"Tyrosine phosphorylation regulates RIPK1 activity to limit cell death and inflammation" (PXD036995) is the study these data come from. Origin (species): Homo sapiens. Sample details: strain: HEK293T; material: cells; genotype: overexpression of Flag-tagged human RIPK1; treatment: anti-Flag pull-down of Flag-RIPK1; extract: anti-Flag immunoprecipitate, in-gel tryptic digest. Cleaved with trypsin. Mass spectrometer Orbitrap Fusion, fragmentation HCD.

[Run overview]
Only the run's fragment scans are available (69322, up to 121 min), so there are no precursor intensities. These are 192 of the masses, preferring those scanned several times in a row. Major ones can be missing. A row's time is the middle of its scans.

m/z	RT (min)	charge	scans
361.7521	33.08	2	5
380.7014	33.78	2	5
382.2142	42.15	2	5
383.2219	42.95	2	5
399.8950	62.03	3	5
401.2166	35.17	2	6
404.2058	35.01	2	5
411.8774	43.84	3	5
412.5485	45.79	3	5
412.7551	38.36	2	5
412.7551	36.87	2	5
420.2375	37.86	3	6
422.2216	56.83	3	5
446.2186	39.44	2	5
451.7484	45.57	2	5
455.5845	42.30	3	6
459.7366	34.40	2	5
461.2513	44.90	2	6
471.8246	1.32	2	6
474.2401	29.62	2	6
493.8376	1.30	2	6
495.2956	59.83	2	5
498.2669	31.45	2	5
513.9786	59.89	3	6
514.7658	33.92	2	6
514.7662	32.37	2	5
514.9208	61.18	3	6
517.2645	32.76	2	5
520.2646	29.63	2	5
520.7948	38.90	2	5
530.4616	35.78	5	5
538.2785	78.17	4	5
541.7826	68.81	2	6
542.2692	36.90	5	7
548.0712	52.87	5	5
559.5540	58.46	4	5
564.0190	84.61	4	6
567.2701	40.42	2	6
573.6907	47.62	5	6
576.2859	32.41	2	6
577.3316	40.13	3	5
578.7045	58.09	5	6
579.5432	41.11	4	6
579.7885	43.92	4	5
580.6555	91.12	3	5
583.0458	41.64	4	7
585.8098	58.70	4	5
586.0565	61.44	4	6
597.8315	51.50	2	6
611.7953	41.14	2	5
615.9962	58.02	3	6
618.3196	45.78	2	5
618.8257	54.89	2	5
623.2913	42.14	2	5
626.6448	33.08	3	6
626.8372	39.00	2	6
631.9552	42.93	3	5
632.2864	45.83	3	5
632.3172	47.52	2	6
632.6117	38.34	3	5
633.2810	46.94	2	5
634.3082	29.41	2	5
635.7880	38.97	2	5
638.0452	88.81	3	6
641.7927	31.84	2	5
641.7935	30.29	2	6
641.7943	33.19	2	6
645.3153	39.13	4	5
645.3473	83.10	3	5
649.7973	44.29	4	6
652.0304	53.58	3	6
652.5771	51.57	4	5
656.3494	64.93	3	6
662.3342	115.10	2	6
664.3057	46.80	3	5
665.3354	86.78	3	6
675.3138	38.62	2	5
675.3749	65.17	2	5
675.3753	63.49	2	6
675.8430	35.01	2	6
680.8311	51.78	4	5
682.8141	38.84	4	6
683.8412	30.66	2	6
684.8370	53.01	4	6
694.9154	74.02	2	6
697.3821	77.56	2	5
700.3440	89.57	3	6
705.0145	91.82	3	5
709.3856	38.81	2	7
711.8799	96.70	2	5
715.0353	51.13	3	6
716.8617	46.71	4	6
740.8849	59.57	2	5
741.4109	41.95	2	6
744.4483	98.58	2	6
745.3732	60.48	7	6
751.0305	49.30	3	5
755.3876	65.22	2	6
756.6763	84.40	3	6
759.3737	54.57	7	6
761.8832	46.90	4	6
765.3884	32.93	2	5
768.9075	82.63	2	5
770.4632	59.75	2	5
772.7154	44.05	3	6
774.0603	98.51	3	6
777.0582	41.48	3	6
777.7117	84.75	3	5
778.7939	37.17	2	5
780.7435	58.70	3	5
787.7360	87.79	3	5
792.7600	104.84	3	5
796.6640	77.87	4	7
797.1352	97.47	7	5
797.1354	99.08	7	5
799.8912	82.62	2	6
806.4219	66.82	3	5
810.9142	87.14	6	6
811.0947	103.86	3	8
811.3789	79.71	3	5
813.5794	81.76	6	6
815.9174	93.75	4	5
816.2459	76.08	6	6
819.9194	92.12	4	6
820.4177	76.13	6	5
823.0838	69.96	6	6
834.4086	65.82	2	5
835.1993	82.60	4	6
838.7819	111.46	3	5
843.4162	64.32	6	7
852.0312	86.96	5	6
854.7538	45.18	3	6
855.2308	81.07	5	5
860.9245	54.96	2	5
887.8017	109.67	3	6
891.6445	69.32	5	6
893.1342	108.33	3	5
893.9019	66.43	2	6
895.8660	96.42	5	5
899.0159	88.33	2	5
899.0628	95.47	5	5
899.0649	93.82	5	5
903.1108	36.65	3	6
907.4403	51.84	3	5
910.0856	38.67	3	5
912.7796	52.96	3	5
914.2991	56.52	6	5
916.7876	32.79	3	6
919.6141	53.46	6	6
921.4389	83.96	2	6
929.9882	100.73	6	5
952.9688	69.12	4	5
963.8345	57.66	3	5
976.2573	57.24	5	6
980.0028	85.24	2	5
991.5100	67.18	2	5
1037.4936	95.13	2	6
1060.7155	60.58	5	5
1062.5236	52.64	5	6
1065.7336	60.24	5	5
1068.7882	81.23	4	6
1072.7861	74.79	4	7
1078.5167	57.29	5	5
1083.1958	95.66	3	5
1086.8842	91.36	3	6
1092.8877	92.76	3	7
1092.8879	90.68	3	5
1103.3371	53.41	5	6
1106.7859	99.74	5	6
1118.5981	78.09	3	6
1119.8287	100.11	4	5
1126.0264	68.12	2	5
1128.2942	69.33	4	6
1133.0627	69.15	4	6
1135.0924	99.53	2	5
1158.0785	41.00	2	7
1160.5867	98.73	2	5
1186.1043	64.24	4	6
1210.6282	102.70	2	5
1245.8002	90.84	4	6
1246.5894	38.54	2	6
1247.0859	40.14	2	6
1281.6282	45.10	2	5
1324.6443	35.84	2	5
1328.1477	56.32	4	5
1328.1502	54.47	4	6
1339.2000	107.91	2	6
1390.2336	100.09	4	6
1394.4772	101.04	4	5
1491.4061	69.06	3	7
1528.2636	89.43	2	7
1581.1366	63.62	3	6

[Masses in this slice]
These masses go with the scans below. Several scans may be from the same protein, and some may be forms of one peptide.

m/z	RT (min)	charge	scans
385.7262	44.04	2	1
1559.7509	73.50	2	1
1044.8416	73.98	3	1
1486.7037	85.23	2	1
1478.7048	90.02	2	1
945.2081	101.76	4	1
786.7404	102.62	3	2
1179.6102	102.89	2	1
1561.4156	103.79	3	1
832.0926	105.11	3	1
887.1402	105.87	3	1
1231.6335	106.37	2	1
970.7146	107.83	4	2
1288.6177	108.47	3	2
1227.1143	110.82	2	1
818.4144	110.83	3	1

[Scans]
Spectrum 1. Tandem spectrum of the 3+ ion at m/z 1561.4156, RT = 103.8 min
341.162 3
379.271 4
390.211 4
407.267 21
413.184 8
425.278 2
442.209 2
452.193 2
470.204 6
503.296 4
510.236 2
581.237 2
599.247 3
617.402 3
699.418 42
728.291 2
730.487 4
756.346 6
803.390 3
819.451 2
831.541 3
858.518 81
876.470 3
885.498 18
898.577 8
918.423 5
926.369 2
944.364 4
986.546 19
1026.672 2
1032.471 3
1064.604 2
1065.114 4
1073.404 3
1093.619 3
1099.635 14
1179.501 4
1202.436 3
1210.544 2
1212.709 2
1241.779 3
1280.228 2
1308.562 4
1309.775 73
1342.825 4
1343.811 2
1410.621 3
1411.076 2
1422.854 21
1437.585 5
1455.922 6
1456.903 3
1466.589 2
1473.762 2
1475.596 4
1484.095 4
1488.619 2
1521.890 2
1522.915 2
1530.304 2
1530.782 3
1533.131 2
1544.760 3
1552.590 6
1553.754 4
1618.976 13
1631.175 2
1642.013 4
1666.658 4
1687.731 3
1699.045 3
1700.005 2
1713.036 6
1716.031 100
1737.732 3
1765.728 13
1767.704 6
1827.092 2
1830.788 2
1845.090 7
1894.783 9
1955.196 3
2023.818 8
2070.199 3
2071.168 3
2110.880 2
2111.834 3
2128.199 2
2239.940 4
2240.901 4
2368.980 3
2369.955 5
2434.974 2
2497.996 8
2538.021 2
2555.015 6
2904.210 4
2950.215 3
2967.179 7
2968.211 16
Best hit: STETVERDNM(ox)EEDNVEESEEEGPWEPPVLPILTWPVLQSR
Confidence in the match: 99%
Protein: Protein deacetylase HDAC6 (HDAC6, Q9UBN7)
Identified fragments: 390.211 y(3) | 503.296 y(4) | 699.418 y(6) | 885.498 y(7) | 986.546 y(8) | 1099.635 y(9) | 1212.709 y(10) | 1309.775 y(11) | 1422.854 y(12) | 1618.976 y(14) | 1716.031 y(15) | 858.518 y(15)^2 | 1845.090 y(16) | 2128.199 y(18) | 1064.604 y(18)^2 | 803.390 b(7) | 918.423 b(8) | 1032.471 b(9) | 1179.501 b(10) | 1308.562 b(11) | 1437.585 b(12) | 1666.658 b(14) | 1765.728 b(15) | 1894.783 b(16) | 2023.818 b(17) | 2497.996 b(21) | 2555.015 b(22) | 2967.179 b(25) | 1484.095 b(25)^2 | 1488.619 b(13)-CH4SO | 1411.076 b(24)-NH3^2 | 1475.596 b(25)-NH3^2 | 1737.732 a(15) | 341.162 internal GPW | 407.267 internal PPVL | 413.184 internal PWE | 425.278 internal PILT | 470.204 internal EGPW | 510.236 internal PWEP | 617.402 internal PPVLPI | 1065.114 y(18)^2 13C

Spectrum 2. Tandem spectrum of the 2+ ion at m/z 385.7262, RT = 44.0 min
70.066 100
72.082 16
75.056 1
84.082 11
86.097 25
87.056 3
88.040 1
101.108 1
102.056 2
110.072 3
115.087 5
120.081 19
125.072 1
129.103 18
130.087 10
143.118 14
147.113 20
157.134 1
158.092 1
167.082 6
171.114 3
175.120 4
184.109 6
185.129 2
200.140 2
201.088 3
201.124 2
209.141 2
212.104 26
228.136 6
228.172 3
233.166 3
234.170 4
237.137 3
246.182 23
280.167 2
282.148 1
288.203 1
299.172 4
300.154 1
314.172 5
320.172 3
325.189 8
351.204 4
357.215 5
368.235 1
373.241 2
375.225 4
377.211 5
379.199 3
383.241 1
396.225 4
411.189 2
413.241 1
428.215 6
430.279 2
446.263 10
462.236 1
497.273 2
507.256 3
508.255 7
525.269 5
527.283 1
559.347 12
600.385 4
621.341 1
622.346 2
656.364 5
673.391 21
Best hit: PNLAEVK
Confidence in the match: 99%
Protein: Protein deacetylase HDAC6 (HDAC6, Q9UBN7)
Identified fragments: 147.113 y(1) | 246.182 y(2) | 375.225 y(3) | 446.263 y(4) | 559.347 y(5) | 673.391 y(6) | 212.104 b(2) | 325.189 b(3) | 396.225 b(4) | 525.269 b(5) | 129.103 y(1)-H2O | 130.087 y(1)-NH3 | 228.172 y(2)-H2O | 357.215 y(3)-H2O | 656.364 y(6)-NH3 | 379.199 b(4)-NH3 | 507.256 b(5)-H2O | 184.109 a(2) | 497.273 a(5) | 377.211 p-NH3^2 | 157.134 internal LA-CO | 185.129 internal LA | 200.140 internal NL-CO | 201.088 internal AE | 228.136 internal NL | 282.148 internal AEV-H2O | 299.172 internal NLA | 300.154 internal AEV | 314.172 internal LAE | 413.241 internal LAEV | 428.215 internal NLAE | 70.066 P immonium | 72.082 V immonium | 84.082 K-NH3 immonium | 86.097 L/I immonium | 87.056 N immonium | 101.108 K immonium | 102.056 E immonium

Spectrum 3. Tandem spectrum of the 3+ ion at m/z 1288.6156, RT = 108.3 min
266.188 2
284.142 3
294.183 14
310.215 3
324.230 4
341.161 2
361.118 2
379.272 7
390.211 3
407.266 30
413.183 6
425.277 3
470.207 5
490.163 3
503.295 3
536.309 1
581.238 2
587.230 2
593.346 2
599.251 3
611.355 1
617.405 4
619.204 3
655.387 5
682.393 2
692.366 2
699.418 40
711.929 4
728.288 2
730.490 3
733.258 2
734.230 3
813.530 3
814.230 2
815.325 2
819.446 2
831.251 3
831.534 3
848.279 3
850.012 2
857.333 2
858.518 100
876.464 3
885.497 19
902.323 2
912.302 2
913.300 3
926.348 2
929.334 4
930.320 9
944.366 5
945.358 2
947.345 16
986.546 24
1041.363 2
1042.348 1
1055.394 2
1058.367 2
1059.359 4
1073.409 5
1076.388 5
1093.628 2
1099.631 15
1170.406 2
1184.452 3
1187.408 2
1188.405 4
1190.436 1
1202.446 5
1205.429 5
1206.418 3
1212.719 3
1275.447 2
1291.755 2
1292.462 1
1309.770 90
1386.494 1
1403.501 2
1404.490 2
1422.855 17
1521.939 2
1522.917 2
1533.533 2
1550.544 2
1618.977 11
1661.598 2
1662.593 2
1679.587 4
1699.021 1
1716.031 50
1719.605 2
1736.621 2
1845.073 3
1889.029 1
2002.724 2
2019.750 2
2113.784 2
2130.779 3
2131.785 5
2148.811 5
Against scan 1, this peptide measures about 818.40 Da lighter. Recurring here: scan 1's y(9), y(10), y(11), y(12), y(14), y(15), y(15)^2 and y(16). Shifted by that mass: scan 1's b(11) to 490.163 (b(4) here), b(15) to 947.345 (b(8) here), b(16) to 1076.388 (b(9) here), b(17) to 1205.429 (b(10) here), b(21) to 1679.587 (b(14) here).
Best hit: DNMEEDNVEESEEEGPWEPPVLPILTWPVLQSR
Confidence in the match: 99%
Protein: Protein deacetylase HDAC6 (HDAC6, Q9UBN7)
Identified fragments: 390.211 y(3) | 503.295 y(4) | 699.418 y(6) | 885.497 y(7) | 986.546 y(8) | 1099.631 y(9) | 1212.719 y(10) | 1309.770 y(11) | 655.387 y(11)^2 | 1422.855 y(12) | 711.929 y(12)^2 | 1618.977 y(14) | 1716.031 y(15) | 858.518 y(15)^2 | 1845.073 y(16) | 361.118 b(3) | 490.163 b(4) | 619.204 b(5) | 734.230 b(6) | 848.279 b(7) | 947.345 b(8) | 1076.388 b(9) | 1205.429 b(10) | 1292.462 b(11) | 1550.544 b(13) | 1679.587 b(14) | 1736.621 b(15) | 2019.750 b(17) | 682.393 y(6)-NH3 | 1291.755 y(11)-H2O | 850.012 y(15)-NH3^2 | 831.251 b(7)-NH3 | 929.334 b(8)-H2O | 930.320 b(8)-NH3 | 1059.359 b(9)-NH3 | 1188.405 b(10)-NH3 | 1275.447 b(11)-NH3 | 1403.501 b(12)-H2O | 1404.490 b(12)-NH3 | 1533.533 b(13)-NH3 | 2002.724 b(17)-NH3 | 2130.779 b(18)-H2O | 284.142 internal PW | 294.183 internal PPV | 310.215 internal PVL | 324.230 internal LPI | 341.161 internal GPW | 407.266 internal PPVL | 413.183 internal PWE | 425.277 internal PILT | 470.207 internal EGPW | 611.355 internal PILTW | 617.405 internal PPVLPI | 2131.785 b(18)-H2O 13C

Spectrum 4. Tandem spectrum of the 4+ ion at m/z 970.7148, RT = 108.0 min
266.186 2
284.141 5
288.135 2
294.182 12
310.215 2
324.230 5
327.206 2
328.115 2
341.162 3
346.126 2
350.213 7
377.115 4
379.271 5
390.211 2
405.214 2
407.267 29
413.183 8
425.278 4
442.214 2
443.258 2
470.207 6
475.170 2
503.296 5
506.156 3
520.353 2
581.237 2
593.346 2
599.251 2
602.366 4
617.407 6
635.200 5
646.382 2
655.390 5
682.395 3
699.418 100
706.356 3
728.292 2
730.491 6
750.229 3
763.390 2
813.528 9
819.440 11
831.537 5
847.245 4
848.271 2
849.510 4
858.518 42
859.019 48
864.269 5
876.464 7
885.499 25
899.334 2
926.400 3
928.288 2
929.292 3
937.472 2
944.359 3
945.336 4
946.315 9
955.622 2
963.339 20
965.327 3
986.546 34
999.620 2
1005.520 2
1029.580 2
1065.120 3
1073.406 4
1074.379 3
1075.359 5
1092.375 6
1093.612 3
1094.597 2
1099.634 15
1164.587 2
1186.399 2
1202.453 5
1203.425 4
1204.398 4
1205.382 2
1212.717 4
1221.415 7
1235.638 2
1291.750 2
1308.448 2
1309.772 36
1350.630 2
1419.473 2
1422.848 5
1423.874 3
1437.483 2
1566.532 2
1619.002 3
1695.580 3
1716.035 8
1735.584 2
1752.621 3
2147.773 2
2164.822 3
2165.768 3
Against scan 3, this peptide measures about 16.01 Da heavier. The peaks in common include scan 3's y(8), y(9), y(10), y(11), y(11)^2, y(12), y(15) and y(15)^2. Moved by the same mass: scan 3's b(3) to 377.115, b(4) to 506.156, b(5) to 635.200, b(6) to 750.229, b(7) to 864.269.
Best hit: DNM(ox)EEDNVEESEEEGPWEPPVLPILTWPVLQSR
Confidence in the match: 99%
Protein: Protein deacetylase HDAC6 (HDAC6, Q9UBN7)
Identified fragments: 390.211 y(3) | 503.296 y(4) | 602.366 y(5) | 699.418 y(6) | 350.213 y(6)^2 | 885.499 y(7) | 443.258 y(7)^2 | 986.546 y(8) | 1099.634 y(9) | 1212.717 y(10) | 1309.772 y(11) | 655.390 y(11)^2 | 1422.848 y(12) | 1716.035 y(15) | 858.518 y(15)^2 | 377.115 b(3) | 506.156 b(4) | 635.200 b(5) | 750.229 b(6) | 864.269 b(7) | 963.339 b(8) | 1092.375 b(9) | 1221.415 b(10) | 1308.448 b(11) | 1437.483 b(12) | 1566.532 b(13) | 1695.580 b(14) | 1752.621 b(15) | 682.395 y(6)-NH3 | 1291.750 y(11)-H2O | 646.382 y(11)-H2O^2 | 849.510 y(15)-H2O^2 | 847.245 b(7)-NH3 | 945.336 b(8)-H2O | 946.315 b(8)-NH3 | 1074.379 b(9)-H2O | 1075.359 b(9)-NH3 | 1203.425 b(10)-H2O | 1204.398 b(10)-NH3 | 1419.473 b(12)-H2O | 1735.584 b(15)-NH3 | 2147.773 b(18)-NH3 | 284.141 internal PW | 288.135 internal TW | 294.182 internal PPV | 310.215 internal PVL | 324.230 internal LPI | 328.115 internal EES-H2O | 341.162 internal GPW | 346.126 internal EES | 407.267 internal PPVL | 413.183 internal PWE | 425.278 internal PILT | 470.207 internal EGPW | 475.170 internal EESE | 520.353 internal PVLPI | 617.407 internal PPVLPI | 706.356 internal PWEPPV | 859.019 y(15)^2 13C

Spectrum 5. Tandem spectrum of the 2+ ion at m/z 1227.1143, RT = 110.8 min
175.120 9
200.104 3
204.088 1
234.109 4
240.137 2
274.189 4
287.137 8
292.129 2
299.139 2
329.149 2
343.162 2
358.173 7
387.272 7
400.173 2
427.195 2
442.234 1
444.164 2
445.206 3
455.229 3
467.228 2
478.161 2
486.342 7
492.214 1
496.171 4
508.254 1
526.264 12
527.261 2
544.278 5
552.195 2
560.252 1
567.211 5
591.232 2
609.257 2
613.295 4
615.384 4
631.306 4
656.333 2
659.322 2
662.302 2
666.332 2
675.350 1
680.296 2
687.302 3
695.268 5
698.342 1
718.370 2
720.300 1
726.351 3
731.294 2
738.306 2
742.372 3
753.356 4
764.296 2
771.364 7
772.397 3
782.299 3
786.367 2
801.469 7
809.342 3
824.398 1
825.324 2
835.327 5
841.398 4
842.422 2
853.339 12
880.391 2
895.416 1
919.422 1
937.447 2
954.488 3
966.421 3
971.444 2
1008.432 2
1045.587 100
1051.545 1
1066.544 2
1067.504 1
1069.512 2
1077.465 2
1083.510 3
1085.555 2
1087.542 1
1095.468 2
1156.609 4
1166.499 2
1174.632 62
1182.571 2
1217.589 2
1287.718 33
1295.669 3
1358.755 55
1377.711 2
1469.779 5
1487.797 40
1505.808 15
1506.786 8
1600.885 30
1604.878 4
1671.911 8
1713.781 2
Best hit: SAQASVSC(triox)ALEALEPFWEVLVR
Confidence in the match: 90%
Protein: Protein deacetylase HDAC6 (HDAC6, Q9UBN7)
Identified fragments: 175.120 y(1) | 274.189 y(2) | 387.272 y(3) | 486.342 y(4) | 615.384 y(5) | 801.469 y(6) | 1045.587 y(8) | 1174.632 y(9) | 1287.718 y(10) | 1358.755 y(11) | 1487.797 y(12) | 1600.885 y(13) | 1671.911 y(14) | 287.137 b(3) | 358.173 b(4) | 445.206 b(5) | 544.278 b(6) | 631.306 b(7) | 782.299 b(8) | 853.339 b(9) | 966.421 b(10) | 1095.468 b(11) | 1166.499 b(12) | 1156.609 y(9)-H2O | 1469.779 y(12)-H2O | 427.195 b(5)-H2O | 526.264 b(6)-H2O | 613.295 b(7)-H2O | 764.296 b(8)-H2O | 835.327 b(9)-H2O | 1077.465 b(11)-H2O | 200.104 internal AQ | 560.252 internal EPFW | 659.322 internal PFWEV

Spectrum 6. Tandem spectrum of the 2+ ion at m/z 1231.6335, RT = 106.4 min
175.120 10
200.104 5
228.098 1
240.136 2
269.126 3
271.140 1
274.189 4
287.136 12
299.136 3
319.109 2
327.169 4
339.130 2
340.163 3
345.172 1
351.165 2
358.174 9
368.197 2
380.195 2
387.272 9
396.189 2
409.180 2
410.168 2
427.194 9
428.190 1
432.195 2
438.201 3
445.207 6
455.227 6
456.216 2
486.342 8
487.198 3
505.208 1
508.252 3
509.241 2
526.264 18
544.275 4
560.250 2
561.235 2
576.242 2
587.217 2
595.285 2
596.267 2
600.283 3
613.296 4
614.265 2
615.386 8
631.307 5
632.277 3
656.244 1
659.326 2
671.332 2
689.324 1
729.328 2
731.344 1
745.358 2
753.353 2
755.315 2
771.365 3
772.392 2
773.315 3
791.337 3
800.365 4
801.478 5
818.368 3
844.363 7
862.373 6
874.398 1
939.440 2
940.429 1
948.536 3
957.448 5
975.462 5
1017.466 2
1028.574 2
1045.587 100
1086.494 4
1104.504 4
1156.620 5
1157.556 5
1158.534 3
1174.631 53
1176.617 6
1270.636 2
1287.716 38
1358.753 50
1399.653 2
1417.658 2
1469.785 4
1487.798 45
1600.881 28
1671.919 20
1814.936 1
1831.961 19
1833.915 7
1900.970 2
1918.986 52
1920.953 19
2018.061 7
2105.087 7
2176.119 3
Relative to scan 5, this peptide measures about 9.04 Da heavier. Shared peaks include scan 5's y(5), y(8), y(9), y(10), y(11), y(12), y(13) and y(14). Shifted by that mass: scan 5's b(8) to 791.337, b(9) to 862.373, b(10) to 975.462, b(11) to 1104.504.
Best hit: SAQASVSC(cam)ALEALEPFWEVLVR
Confidence in the match: 99%
Protein: Protein deacetylase HDAC6 (HDAC6, Q9UBN7)
Identified fragments: 175.120 y(1) | 274.189 y(2) | 387.272 y(3) | 486.342 y(4) | 615.386 y(5) | 948.536 y(7) | 1045.587 y(8) | 1174.631 y(9) | 1287.716 y(10) | 1358.753 y(11) | 1487.798 y(12) | 1600.881 y(13) | 1671.919 y(14) | 1831.961 y(15) | 1918.986 y(16) | 2018.061 y(17) | 2105.087 y(18) | 2176.119 y(19) | 287.136 b(3) | 358.174 b(4) | 445.207 b(5) | 544.275 b(6) | 631.307 b(7) | 791.337 b(8) | 862.373 b(9) | 975.462 b(10) | 1104.504 b(11) | 1417.658 b(14) | 1156.620 y(9)-H2O | 1469.785 y(12)-H2O | 1814.936 y(15)-NH3 | 1900.970 y(16)-H2O | 269.126 b(3)-H2O | 340.163 b(4)-H2O | 427.194 b(5)-H2O | 526.264 b(6)-H2O | 613.296 b(7)-H2O | 844.363 b(9)-H2O | 957.448 b(10)-H2O | 1086.494 b(11)-H2O | 1399.653 b(14)-H2O | 200.104 internal AQ | 271.140 internal AQA | 319.109 internal SC(cam)A | 432.195 internal SC(cam)AL | 560.250 internal EPFW | 659.326 internal PFWEV

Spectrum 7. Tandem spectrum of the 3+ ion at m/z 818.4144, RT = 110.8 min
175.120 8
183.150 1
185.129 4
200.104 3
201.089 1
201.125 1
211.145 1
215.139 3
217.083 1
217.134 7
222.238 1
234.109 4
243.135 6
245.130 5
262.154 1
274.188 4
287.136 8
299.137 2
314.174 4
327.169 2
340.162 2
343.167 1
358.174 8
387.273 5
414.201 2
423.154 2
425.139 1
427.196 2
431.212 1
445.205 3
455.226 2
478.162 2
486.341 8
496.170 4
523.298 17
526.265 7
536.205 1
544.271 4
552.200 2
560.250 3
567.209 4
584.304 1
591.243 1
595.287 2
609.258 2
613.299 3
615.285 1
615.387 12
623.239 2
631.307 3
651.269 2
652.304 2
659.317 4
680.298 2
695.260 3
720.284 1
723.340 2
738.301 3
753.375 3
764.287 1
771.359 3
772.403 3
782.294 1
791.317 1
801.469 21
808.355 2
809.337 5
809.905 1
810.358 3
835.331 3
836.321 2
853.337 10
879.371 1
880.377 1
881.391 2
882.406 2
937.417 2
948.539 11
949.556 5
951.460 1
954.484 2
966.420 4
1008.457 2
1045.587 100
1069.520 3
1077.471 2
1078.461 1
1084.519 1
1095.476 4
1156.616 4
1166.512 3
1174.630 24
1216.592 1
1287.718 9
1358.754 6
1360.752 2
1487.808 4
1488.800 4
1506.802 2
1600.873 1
The same neutral mass as scan 5, at another charge and at about the same time. The peaks in common include that scan's y(5), y(6), y(8), y(9), y(10), y(11), y(12) and y(13).
Best hit: SAQASVSC(triox)ALEALEPFWEVLVR
Confidence in the match: 90%
Protein: Protein deacetylase HDAC6 (HDAC6, Q9UBN7)
Identified fragments: 175.120 y(1) | 274.188 y(2) | 387.273 y(3) | 486.341 y(4) | 615.387 y(5) | 801.469 y(6) | 948.539 y(7) | 1045.587 y(8) | 523.298 y(8)^2 | 1174.630 y(9) | 1287.718 y(10) | 1358.754 y(11) | 1487.808 y(12) | 1600.873 y(13) | 287.136 b(3) | 358.174 b(4) | 445.205 b(5) | 544.271 b(6) | 631.307 b(7) | 782.294 b(8) | 853.337 b(9) | 966.420 b(10) | 1095.476 b(11) | 1166.512 b(12) | 1156.616 y(9)-H2O | 340.162 b(4)-H2O | 427.196 b(5)-H2O | 526.265 b(6)-H2O | 613.299 b(7)-H2O | 764.287 b(8)-H2O | 835.331 b(9)-H2O | 836.321 b(9)-NH3 | 1077.471 b(11)-H2O | 1078.461 b(11)-NH3 | 185.129 internal AL | 200.104 internal AQ | 201.089 internal EA | 215.139 internal LE-CO | 217.134 internal PF-CO | 243.135 internal LE | 245.130 internal PF | 314.174 internal ALE | 423.154 internal SC(triox)AL | 425.139 internal SVSC(triox) | 431.212 internal PFW | 560.250 internal EPFW | 772.403 internal PFWEVL | 1488.800 y(12) 13C

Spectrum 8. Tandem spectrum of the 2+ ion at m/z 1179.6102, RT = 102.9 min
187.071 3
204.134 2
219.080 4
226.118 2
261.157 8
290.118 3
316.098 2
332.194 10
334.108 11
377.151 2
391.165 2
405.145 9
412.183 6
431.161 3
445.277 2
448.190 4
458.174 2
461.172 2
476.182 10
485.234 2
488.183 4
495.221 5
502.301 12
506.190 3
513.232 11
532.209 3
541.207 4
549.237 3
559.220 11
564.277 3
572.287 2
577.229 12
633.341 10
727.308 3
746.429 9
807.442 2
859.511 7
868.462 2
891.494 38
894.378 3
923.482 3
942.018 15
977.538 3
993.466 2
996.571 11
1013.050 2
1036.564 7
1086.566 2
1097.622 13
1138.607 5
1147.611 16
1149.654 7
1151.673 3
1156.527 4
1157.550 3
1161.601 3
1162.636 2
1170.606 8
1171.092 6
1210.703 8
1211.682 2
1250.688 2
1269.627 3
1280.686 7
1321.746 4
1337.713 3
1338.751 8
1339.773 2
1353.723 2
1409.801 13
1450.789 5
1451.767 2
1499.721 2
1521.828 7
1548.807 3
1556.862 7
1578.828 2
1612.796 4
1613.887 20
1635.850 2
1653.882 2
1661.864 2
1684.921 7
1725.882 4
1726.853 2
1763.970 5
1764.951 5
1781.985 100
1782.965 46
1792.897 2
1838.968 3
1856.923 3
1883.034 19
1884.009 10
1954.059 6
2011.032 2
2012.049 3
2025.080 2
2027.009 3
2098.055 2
Best hit: GEM(ox)AATPAGFAQLTHLLMGLAGGK
Confidence in the match: 99%
Protein: Protein deacetylase HDAC6 (HDAC6, Q9UBN7)
Identified fragments: 204.134 y(2) | 261.157 y(3) | 332.194 y(4) | 445.277 y(5) | 502.301 y(6) | 633.341 y(7) | 746.429 y(8) | 859.511 y(9) | 996.571 y(10) | 1097.622 y(11) | 1210.703 y(12) | 1338.751 y(13) | 1409.801 y(14) | 1556.862 y(15) | 1613.887 y(16) | 807.442 y(16)^2 | 1684.921 y(17) | 1781.985 y(18) | 891.494 y(18)^2 | 1883.034 y(19) | 942.018 y(19)^2 | 1954.059 y(20) | 977.538 y(20)^2 | 2025.080 y(21) | 1013.050 y(21)^2 | 1086.566 y(22)^2 | 187.071 b(2) | 334.108 b(3) | 405.145 b(4) | 476.182 b(5) | 577.229 b(6) | 1499.721 b(15) | 1612.796 b(16) | 1725.882 b(17) | 1856.923 b(18) | 2027.009 b(20) | 2098.055 b(21) | 1321.746 y(13)-NH3 | 1763.970 y(18)-H2O | 1764.951 y(18)-NH3 | 316.098 b(3)-H2O | 412.183 b(5)-CH4SO | 458.174 b(5)-H2O | 513.232 b(6)-CH4SO | 559.220 b(6)-H2O | 727.308 b(8)-H2O | 1661.864 b(17)-CH4SO | 377.151 a(4) | 448.190 a(5) | 549.237 a(6) | 1147.611 p-CH4SO^2 | 1170.606 p-H2O^2 | 1171.092 p-NH3^2 | 219.080 internal M(ox)A | 226.118 internal PAG | 290.118 internal M(ox)AA | 391.165 internal M(ox)AAT | 572.287 internal PAGFAQ

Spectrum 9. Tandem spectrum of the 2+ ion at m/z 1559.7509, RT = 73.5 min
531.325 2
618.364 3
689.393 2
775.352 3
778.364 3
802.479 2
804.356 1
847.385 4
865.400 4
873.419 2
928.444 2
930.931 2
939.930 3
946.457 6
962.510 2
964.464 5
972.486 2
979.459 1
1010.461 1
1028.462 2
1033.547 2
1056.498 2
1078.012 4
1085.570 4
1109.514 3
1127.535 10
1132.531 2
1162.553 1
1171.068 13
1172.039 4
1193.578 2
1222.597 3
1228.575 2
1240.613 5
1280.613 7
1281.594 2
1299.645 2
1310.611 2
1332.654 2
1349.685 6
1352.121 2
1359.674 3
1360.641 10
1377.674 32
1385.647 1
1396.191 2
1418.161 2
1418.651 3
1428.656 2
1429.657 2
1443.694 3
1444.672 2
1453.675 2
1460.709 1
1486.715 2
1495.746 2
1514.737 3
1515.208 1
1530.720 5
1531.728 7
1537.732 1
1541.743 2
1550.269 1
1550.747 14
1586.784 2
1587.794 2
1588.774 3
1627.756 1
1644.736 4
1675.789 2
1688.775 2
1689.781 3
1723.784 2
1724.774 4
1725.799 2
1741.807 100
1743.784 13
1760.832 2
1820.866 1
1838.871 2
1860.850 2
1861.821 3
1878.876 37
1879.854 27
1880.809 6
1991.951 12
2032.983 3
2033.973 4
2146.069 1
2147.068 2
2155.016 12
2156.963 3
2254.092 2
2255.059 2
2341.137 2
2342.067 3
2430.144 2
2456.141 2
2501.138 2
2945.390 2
Best hit: VLADTYDSVYLHPNSYSC(cam)AC(cam)LASGSVLR
Confidence in the match: 99%
Protein: Protein deacetylase HDAC6 (HDAC6, Q9UBN7)
Identified fragments: 531.325 y(5) | 618.364 y(6) | 689.393 y(7) | 802.479 y(8) | 962.510 y(9) | 1033.547 y(10) | 1193.578 y(11) | 1280.613 y(12) | 1443.694 y(13) | 1530.720 y(14) | 1644.736 y(15) | 1741.807 y(16) | 1878.876 y(17) | 939.930 y(17)^2 | 1991.951 y(18) | 2155.016 y(19) | 1078.012 y(19)^2 | 2254.092 y(20) | 2341.137 y(21) | 1171.068 y(21)^2 | 2456.141 y(22) | 1228.575 y(22)^2 | 1360.641 y(24)^2 | 1418.161 y(25)^2 | 1453.675 y(26)^2 | 778.364 b(7) | 865.400 b(8) | 964.464 b(9) | 1127.535 b(10) | 1240.613 b(11) | 1377.674 b(12) | 1588.774 b(14) | 1675.789 b(15) | 1838.871 b(16) | 2156.963 b(19) | 2501.138 b(22) | 1723.784 y(16)-H2O | 1724.774 y(16)-NH3 | 1860.850 y(17)-H2O | 1861.821 y(17)-NH3 | 930.931 y(17)-H2O^2 | 1162.553 y(21)-NH3^2 | 1352.121 y(24)-NH3^2 | 1444.672 y(26)-H2O^2 | 847.385 b(8)-H2O | 946.457 b(9)-H2O | 1109.514 b(10)-H2O | 1222.597 b(11)-H2O | 1359.674 b(12)-H2O | 1820.866 b(16)-H2O | 1349.685 a(12) | 1550.747 p-H2O^2 | 1418.651 y(25)^2 13C | 1531.728 y(14) 13C

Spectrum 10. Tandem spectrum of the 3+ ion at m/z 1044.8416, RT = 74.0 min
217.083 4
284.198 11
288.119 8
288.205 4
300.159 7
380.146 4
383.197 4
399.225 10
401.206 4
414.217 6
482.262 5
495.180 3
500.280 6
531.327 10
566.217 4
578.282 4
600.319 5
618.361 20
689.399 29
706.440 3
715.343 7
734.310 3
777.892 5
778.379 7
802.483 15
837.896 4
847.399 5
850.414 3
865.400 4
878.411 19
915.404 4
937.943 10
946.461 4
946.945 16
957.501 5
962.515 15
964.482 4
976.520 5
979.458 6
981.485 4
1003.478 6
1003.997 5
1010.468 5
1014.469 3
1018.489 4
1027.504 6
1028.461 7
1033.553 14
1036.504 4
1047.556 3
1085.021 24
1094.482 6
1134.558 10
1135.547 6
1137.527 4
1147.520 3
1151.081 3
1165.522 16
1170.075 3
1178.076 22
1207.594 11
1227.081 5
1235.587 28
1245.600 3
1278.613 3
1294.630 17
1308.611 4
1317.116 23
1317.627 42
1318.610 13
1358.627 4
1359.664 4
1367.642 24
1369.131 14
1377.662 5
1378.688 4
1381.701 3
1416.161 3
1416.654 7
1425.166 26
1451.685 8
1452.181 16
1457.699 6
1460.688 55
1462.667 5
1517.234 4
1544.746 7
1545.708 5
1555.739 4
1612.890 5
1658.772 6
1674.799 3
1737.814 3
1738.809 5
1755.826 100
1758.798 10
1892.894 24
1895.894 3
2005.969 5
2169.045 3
Relative to scan 9, the neutral mass is about 14.02 Da heavier. Recurring here: that scan's b(8), b(12), y(5), y(6), y(7), y(8), y(9) and y(10). Moved by the same mass: scan 9's y(11) to 1207.594, y(12) to 1294.630, y(13) to 1457.699, y(14) to 1544.746, y(15) to 1658.772.
Best hit: VLADTYDSVYLHPNSYSC(pam)AC(cam)LASGSVLR
Confidence in the match: 90%
Protein: Protein deacetylase HDAC6 (HDAC6, Q9UBN7)
Identified fragments: 288.205 y(2) | 531.327 y(5) | 618.361 y(6) | 689.399 y(7) | 802.483 y(8) | 962.515 y(9) | 1033.553 y(10) | 1207.594 y(11) | 1294.630 y(12) | 1457.699 y(13) | 1544.746 y(14) | 1658.772 y(15) | 1755.826 y(16) | 878.411 y(16)^2 | 1892.894 y(17) | 946.945 y(17)^2 | 2005.969 y(18) | 1003.478 y(18)^2 | 2169.045 y(19) | 1085.021 y(19)^2 | 1134.558 y(20)^2 | 1178.076 y(21)^2 | 1235.587 y(22)^2 | 1317.116 y(23)^2 | 1367.642 y(24)^2 | 1425.166 y(25)^2 | 1460.688 y(26)^2 | 1517.234 y(27)^2 | 284.198 b(3) | 399.225 b(4) | 500.280 b(5) | 865.400 b(8) | 1377.662 b(12) | 1737.814 y(16)-H2O | 1738.809 y(16)-NH3 | 937.943 y(17)-H2O^2 | 1227.081 y(22)-NH3^2 | 1308.611 y(23)-NH3^2 | 1358.627 y(24)-H2O^2 | 1416.161 y(25)-H2O^2 | 1416.654 y(25)-NH3^2 | 1451.685 y(26)-H2O^2 | 482.262 b(5)-H2O | 847.399 b(8)-H2O | 946.461 b(9)-H2O | 1359.664 b(12)-H2O | 217.083 internal DT | 288.119 internal ADT | 300.159 internal LAD | 380.146 internal DTY | 401.206 internal LADT | 414.217 internal YLH | 1317.627 y(23)^2 13C | 1452.181 y(26)-H2O^2 13C

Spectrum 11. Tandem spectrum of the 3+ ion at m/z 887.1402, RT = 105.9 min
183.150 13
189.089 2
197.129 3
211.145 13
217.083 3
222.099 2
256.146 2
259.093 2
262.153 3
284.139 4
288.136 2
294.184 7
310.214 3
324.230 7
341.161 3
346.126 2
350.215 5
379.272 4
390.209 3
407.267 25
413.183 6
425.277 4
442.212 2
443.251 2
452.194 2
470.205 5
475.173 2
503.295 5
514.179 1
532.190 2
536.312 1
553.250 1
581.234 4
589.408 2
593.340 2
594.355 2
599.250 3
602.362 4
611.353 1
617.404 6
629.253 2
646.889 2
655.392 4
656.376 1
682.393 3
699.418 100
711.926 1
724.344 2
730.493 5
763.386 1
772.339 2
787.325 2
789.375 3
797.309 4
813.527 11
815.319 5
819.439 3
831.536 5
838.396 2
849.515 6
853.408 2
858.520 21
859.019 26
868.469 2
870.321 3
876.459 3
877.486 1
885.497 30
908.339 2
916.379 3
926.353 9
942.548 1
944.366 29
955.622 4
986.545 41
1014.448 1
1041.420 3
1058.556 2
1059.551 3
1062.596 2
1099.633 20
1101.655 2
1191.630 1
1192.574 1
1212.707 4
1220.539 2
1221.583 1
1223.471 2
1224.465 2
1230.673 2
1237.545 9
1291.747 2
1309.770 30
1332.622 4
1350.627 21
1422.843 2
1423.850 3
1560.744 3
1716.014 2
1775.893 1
Compared with scan 3, this peptide measures about 1204.43 Da lighter. Recurring here: scan 3's y(9), y(10), y(11), y(11)^2, y(12), y(12)^2, y(15) and y(15)^2. Moved by the same mass: scan 3's b(13) to 346.126 (b(3) here), b(15) to 532.190 (b(5) here), b(17) to 815.319 (b(7) here).
Best hit: SEEEGPWEPPVLPILTWPVLQSR
Confidence in the match: 99%
Protein: Protein deacetylase HDAC6 (HDAC6, Q9UBN7)
Identified fragments: 262.153 y(2) | 390.209 y(3) | 503.295 y(4) | 602.362 y(5) | 699.418 y(6) | 350.215 y(6)^2 | 885.497 y(7) | 443.251 y(7)^2 | 986.545 y(8) | 1099.633 y(9) | 1212.707 y(10) | 1309.770 y(11) | 655.392 y(11)^2 | 1422.843 y(12) | 711.926 y(12)^2 | 1716.014 y(15) | 858.520 y(15)^2 | 217.083 b(2) | 346.126 b(3) | 475.173 b(4) | 532.190 b(5) | 629.253 b(6) | 815.319 b(7) | 944.366 b(8) | 1041.420 b(9) | 1237.545 b(11) | 1350.627 b(12) | 1560.744 b(14) | 682.393 y(6)-NH3 | 868.469 y(7)-NH3 | 1291.747 y(11)-H2O | 849.515 y(15)-H2O^2 | 514.179 b(5)-H2O | 797.309 b(7)-H2O | 926.353 b(8)-H2O | 1332.622 b(12)-H2O | 189.089 a(2) | 787.325 a(7) | 183.150 internal LP-CO | 197.129 internal PV | 211.145 internal LP | 256.146 internal PW-CO | 259.093 internal EE | 284.139 internal PW | 288.136 internal TW | 294.184 internal PPV | 310.214 internal PVL | 324.230 internal LPI | 341.161 internal GPW | 407.267 internal PPVL | 413.183 internal PWE | 425.277 internal PILT | 470.205 internal EGPW | 611.353 internal PILTW | 617.404 internal PPVLPI | 859.019 y(15)^2 13C | 1423.850 y(12) 13C

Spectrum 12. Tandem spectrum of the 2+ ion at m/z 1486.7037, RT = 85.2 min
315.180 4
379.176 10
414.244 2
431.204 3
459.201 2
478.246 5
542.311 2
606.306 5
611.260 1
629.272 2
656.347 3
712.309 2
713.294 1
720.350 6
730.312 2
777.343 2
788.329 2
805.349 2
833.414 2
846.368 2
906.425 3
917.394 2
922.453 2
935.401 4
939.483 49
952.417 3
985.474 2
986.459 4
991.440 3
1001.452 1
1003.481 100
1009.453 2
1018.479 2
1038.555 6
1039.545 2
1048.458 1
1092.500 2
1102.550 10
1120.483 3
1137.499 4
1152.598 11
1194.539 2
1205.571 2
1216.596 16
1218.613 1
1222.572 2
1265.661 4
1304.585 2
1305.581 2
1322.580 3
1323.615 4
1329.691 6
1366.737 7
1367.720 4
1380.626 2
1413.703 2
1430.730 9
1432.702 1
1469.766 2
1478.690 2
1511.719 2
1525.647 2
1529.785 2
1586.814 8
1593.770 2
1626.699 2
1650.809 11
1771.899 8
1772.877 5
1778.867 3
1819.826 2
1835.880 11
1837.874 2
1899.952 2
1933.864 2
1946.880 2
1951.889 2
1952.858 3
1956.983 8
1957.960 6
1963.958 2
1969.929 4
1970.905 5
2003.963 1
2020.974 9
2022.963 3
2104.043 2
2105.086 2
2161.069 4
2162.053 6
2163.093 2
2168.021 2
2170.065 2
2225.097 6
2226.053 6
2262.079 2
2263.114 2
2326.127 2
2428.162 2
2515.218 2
Best hit: ASNWSTTGFGQGQGYTINVPWNQVGM(ox)R
Confidence in the match: 99%
Protein: Protein deacetylase HDAC6 (HDAC6, Q9UBN7)
Identified fragments: 379.176 y(3) | 478.246 y(4) | 606.306 y(5) | 720.350 y(6) | 906.425 y(7) | 1003.481 y(8) | 1102.550 y(9) | 1216.596 y(10) | 1329.691 y(11) | 1430.730 y(12) | 1593.770 y(13) | 1650.809 y(14) | 1778.867 y(15) | 1835.880 y(16) | 1963.958 y(17) | 2020.974 y(18) | 2168.021 y(19) | 2225.097 y(20) | 2326.127 y(21) | 459.201 b(4) | 805.349 b(8) | 952.417 b(9) | 1009.453 b(10) | 1137.499 b(11) | 1194.539 b(12) | 1322.580 b(13) | 1969.929 b(19) | 315.180 y(3)-CH4SO | 542.311 y(5)-CH4SO | 656.347 y(6)-CH4SO | 939.483 y(8)-CH4SO | 986.459 y(8)-NH3 | 1038.555 y(9)-CH4SO | 1152.598 y(10)-CH4SO | 1366.737 y(12)-CH4SO | 1413.703 y(12)-NH3 | 1529.785 y(13)-CH4SO | 1586.814 y(14)-CH4SO | 1771.899 y(16)-CH4SO | 1899.952 y(17)-CH4SO | 1956.983 y(18)-CH4SO | 2003.963 y(18)-NH3 | 2104.043 y(19)-CH4SO | 2161.069 y(20)-CH4SO | 1205.571 y(22)-NH3^2 | 629.272 b(6)-H2O | 730.312 b(7)-H2O | 788.329 b(8)-NH3 | 935.401 b(9)-NH3 | 991.440 b(10)-H2O | 1120.483 b(11)-NH3 | 1304.585 b(13)-H2O | 1525.647 b(15)-NH3 | 1626.699 b(16)-NH3 | 1951.889 b(19)-H2O | 1952.858 b(19)-NH3 | 431.204 a(4) | 1305.581 b(13)-H2O 13C

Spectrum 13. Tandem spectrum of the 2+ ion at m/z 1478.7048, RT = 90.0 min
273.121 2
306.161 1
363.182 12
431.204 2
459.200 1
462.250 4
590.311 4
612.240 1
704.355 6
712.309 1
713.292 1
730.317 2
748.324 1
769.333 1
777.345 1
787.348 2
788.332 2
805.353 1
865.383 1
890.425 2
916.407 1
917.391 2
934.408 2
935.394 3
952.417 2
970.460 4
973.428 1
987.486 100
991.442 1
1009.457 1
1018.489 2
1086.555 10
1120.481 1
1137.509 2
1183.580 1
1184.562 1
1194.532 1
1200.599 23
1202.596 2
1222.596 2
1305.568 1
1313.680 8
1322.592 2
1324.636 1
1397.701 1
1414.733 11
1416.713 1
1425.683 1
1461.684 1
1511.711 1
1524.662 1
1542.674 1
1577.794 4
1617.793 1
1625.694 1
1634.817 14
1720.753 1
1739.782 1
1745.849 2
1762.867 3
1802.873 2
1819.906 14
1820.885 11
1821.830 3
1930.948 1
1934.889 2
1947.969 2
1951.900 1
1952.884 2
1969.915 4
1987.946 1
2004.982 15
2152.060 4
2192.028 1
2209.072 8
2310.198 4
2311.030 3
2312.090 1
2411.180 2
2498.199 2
Compared with scan 12, the neutral mass is about 16.00 Da lighter. Recurring here: that scan's b(4), b(8), b(9), b(10), b(11), b(12), b(13) and b(19). Moved by the same mass: scan 12's y(3) to 363.182, y(4) to 462.250, y(5) to 590.311, y(6) to 704.355, y(7) to 890.425.
Best hit: ASNWSTTGFGQGQGYTINVPWNQVGMR
Confidence in the match: 99%
Protein: Protein deacetylase HDAC6 (HDAC6, Q9UBN7)
Identified fragments: 306.161 y(2) | 363.182 y(3) | 462.250 y(4) | 590.311 y(5) | 704.355 y(6) | 890.425 y(7) | 987.486 y(8) | 1086.555 y(9) | 1200.599 y(10) | 1313.680 y(11) | 1414.733 y(12) | 1577.794 y(13) | 1634.817 y(14) | 1762.867 y(15) | 1819.906 y(16) | 1947.969 y(17) | 2004.982 y(18) | 2152.060 y(19) | 2209.072 y(20) | 2411.180 y(22) | 2498.199 y(23) | 273.121 b(3) | 459.200 b(4) | 748.324 b(7) | 805.353 b(8) | 952.417 b(9) | 1009.457 b(10) | 1137.509 b(11) | 1194.532 b(12) | 1322.592 b(13) | 1542.674 b(15) | 1969.915 b(19) | 970.460 y(8)-NH3 | 1183.580 y(10)-NH3 | 1397.701 y(12)-NH3 | 1617.793 y(14)-NH3 | 1745.849 y(15)-NH3 | 1802.873 y(16)-NH3 | 1930.948 y(17)-NH3 | 1987.946 y(18)-NH3 | 2192.028 y(20)-NH3 | 730.317 b(7)-H2O | 787.348 b(8)-H2O | 788.332 b(8)-NH3 | 934.408 b(9)-H2O | 935.394 b(9)-NH3 | 991.442 b(10)-H2O | 1120.481 b(11)-NH3 | 1305.568 b(13)-NH3 | 1524.662 b(15)-H2O | 1625.694 b(16)-H2O | 1739.782 b(17)-NH3 | 1951.900 b(19)-H2O | 1952.884 b(19)-NH3 | 431.204 a(4)

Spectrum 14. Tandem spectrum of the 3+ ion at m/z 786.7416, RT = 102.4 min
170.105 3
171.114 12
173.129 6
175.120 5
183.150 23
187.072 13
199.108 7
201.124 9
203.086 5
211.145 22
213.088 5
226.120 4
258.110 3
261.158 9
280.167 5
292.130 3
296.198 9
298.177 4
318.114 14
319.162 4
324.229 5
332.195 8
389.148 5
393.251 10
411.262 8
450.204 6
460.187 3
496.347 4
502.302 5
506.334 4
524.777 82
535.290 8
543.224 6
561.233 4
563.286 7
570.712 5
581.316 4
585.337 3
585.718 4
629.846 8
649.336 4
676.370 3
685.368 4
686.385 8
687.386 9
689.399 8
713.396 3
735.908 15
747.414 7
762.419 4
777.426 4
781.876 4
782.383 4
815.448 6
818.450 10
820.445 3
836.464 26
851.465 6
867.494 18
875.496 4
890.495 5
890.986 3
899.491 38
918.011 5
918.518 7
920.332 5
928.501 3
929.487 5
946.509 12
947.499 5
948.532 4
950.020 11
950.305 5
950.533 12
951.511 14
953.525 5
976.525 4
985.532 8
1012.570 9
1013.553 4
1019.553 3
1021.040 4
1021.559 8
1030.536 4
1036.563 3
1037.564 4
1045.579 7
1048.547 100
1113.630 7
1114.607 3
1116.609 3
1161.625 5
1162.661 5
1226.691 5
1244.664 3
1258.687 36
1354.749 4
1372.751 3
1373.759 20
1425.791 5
The same neutral mass as scan 8, in a different charge state. A modification may sit on another residue here, which would move the fragments between the two sites. Recurring here: scan 8's b(2), y(3), y(4) and y(6).
Best hit: GEMAATPAGFAQLTHLLM(ox)GLAGGK
Confidence in the match: 99%
Protein: Protein deacetylase HDAC6 (HDAC6, Q9UBN7)
Identified fragments: 261.158 y(3) | 332.195 y(4) | 502.302 y(6) | 649.336 y(7) | 762.419 y(8) | 875.496 y(9) | 1012.570 y(10) | 1113.630 y(11) | 1226.691 y(12) | 1354.749 y(13) | 1425.791 y(14) | 713.396 y(14)^2 | 815.448 y(16)^2 | 899.491 y(18)^2 | 950.020 y(19)^2 | 985.532 y(20)^2 | 1021.040 y(21)^2 | 187.072 b(2) | 318.114 b(3) | 389.148 b(4) | 460.187 b(5) | 561.233 b(6) | 585.337 y(7)-CH4SO | 867.494 y(18)-CH4SO^2 | 890.495 y(18)-H2O^2 | 890.986 y(18)-NH3^2 | 918.011 y(19)-CH4SO^2 | 976.525 y(20)-H2O^2 | 543.224 b(6)-H2O | 226.120 internal PAG | 918.518 y(19)-CH4SO^2 13C

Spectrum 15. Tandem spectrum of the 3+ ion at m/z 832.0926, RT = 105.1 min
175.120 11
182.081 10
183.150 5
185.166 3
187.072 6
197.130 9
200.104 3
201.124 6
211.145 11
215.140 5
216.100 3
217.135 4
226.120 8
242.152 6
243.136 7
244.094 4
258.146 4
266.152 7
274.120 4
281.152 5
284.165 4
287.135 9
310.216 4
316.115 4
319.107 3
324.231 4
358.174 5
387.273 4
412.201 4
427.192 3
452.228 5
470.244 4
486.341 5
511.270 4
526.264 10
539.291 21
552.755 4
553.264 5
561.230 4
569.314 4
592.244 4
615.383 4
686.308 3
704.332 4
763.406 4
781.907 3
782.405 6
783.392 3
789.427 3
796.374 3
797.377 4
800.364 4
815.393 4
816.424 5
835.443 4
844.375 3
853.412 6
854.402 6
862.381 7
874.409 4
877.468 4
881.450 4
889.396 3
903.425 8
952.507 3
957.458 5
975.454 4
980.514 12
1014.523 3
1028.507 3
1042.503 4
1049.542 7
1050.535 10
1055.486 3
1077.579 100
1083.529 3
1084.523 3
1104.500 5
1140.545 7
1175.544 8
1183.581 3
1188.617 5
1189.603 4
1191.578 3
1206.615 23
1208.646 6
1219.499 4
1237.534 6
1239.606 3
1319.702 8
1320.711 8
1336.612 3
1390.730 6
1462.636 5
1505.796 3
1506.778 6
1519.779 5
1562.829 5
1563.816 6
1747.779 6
Relative to scan 6, this peptide measures about 32.00 Da heavier. Shared peaks include scan 6's b(4), b(9), b(10), b(11), y(1), y(3), y(4) and y(5). Shifted by that mass: scan 6's y(8) to 1077.579, y(9) to 1206.615, y(10) to 1319.702, y(11) to 1390.730, y(12) to 1519.779.
Best hit: SAQASVSC(cam)ALEALEPFW(diox)EVLVR
Confidence in the match: 90%
Protein: Protein deacetylase HDAC6 (HDAC6, Q9UBN7)
Identified fragments: 175.120 y(1) | 387.273 y(3) | 486.341 y(4) | 615.383 y(5) | 980.514 y(7) | 1077.579 y(8) | 539.291 y(8)^2 | 1206.615 y(9) | 1319.702 y(10) | 1390.730 y(11) | 1519.779 y(12) | 287.135 b(3) | 358.174 b(4) | 862.381 b(9) | 975.454 b(10) | 1104.500 b(11) | 1175.544 b(12) | 816.424 y(6)-NH3 | 1188.617 y(9)-H2O | 1189.603 y(9)-NH3 | 427.192 b(5)-H2O | 526.264 b(6)-H2O | 957.458 b(10)-H2O | 200.104 internal AQ | 215.140 internal LE-CO | 243.136 internal LE | 258.146 internal ASV | 319.107 internal SC(cam)A | 592.244 internal EPFW(diox) | 1320.711 y(10) 13C

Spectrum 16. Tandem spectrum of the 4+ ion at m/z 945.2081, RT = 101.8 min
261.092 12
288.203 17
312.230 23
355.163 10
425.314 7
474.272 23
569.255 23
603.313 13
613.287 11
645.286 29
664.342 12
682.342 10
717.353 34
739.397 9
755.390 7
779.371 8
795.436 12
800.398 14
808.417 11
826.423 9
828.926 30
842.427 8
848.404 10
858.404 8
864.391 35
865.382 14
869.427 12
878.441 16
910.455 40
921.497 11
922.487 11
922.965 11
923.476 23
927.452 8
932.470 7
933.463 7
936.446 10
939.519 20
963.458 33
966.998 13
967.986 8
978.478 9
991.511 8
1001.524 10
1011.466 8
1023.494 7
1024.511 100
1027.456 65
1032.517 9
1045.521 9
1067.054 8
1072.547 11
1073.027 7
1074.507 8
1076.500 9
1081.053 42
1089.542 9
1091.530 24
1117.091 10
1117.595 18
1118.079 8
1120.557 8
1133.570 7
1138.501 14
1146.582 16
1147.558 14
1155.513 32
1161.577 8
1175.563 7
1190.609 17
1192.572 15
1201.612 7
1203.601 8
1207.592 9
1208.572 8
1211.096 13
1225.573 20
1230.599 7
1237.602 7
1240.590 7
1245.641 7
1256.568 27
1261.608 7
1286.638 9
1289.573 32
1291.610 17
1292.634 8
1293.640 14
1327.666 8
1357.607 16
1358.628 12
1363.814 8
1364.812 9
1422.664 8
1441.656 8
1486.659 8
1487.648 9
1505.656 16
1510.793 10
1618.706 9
Best hit: FAEKEELMLVHSLEYIDLMETTQYM(ox)NEGELR
Confidence in the match: 98%
Protein: Protein deacetylase HDAC6 (HDAC6, Q9UBN7)
Identified fragments: 288.203 y(2) | 474.272 y(4) | 603.313 y(5) | 717.353 y(6) | 864.391 y(7) | 1027.456 y(8) | 1155.513 y(9) | 1256.568 y(10) | 1357.607 y(11) | 1486.659 y(12) | 978.478 b(8) | 1091.530 b(9) | 1190.609 b(10) | 1327.666 b(11) | 664.342 b(11)^2 | 828.926 b(14)^2 | 910.455 b(15)^2 | 966.998 b(16)^2 | 1024.511 b(17)^2 | 1081.053 b(18)^2 | 1146.582 b(19)^2 | 1211.096 b(20)^2 | 1261.608 b(21)^2 | 800.398 y(7)-CH4SO | 963.458 y(8)-CH4SO | 1138.501 y(9)-NH3 | 569.255 y(9)-H2O^2 | 1192.572 y(10)-CH4SO | 1422.664 y(12)-CH4SO | 1074.507 b(9)-NH3 | 755.390 b(13)-H2O^2 | 1072.547 b(18)-NH3^2 | 261.092 internal ME

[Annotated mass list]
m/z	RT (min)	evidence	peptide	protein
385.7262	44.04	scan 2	PNLAEVK	HDAC6
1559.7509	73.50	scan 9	VLADTYDSVYLHPNSYSC(cam)AC(cam)LASGSVLR	HDAC6
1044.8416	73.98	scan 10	VLADTYDSVYLHPNSYSC(pam)AC(cam)LASGSVLR	HDAC6
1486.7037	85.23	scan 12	ASNWSTTGFGQGQGYTINVPWNQVGM(ox)R	HDAC6
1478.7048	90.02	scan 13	ASNWSTTGFGQGQGYTINVPWNQVGMR	HDAC6
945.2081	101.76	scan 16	FAEKEELMLVHSLEYIDLMETTQYM(ox)NEGELR	HDAC6
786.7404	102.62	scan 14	GEMAATPAGFAQLTHLLM(ox)GLAGGK	HDAC6
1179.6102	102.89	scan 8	GEM(ox)AATPAGFAQLTHLLMGLAGGK	HDAC6
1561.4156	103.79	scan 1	STETVERDNM(ox)EEDNVEESEEEGPWEPPVLPILTWPVLQSR	HDAC6
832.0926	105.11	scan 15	SAQASVSC(cam)ALEALEPFW(diox)EVLVR	HDAC6
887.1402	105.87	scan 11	SEEEGPWEPPVLPILTWPVLQSR	HDAC6
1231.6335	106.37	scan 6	SAQASVSC(cam)ALEALEPFWEVLVR	HDAC6
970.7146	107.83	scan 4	DNM(ox)EEDNVEESEEEGPWEPPVLPILTWPVLQSR	HDAC6
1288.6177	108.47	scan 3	DNMEEDNVEESEEEGPWEPPVLPILTWPVLQSR	HDAC6
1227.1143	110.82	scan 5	SAQASVSC(triox)ALEALEPFWEVLVR	HDAC6
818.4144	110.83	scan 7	SAQASVSC(triox)ALEALEPFWEVLVR	HDAC6

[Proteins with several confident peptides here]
- Scans 1, 2, 3, 4, 5, 6, 7, 8, 9, 10, 11, 12, 13, 14, 15 and 16: 9 peptides of Protein deacetylase HDAC6 (HDAC6, Q9UBN7). These scans cover residues 45-51, 135-193, 289-315, 354-377 and 419-480 of its 1215 residues.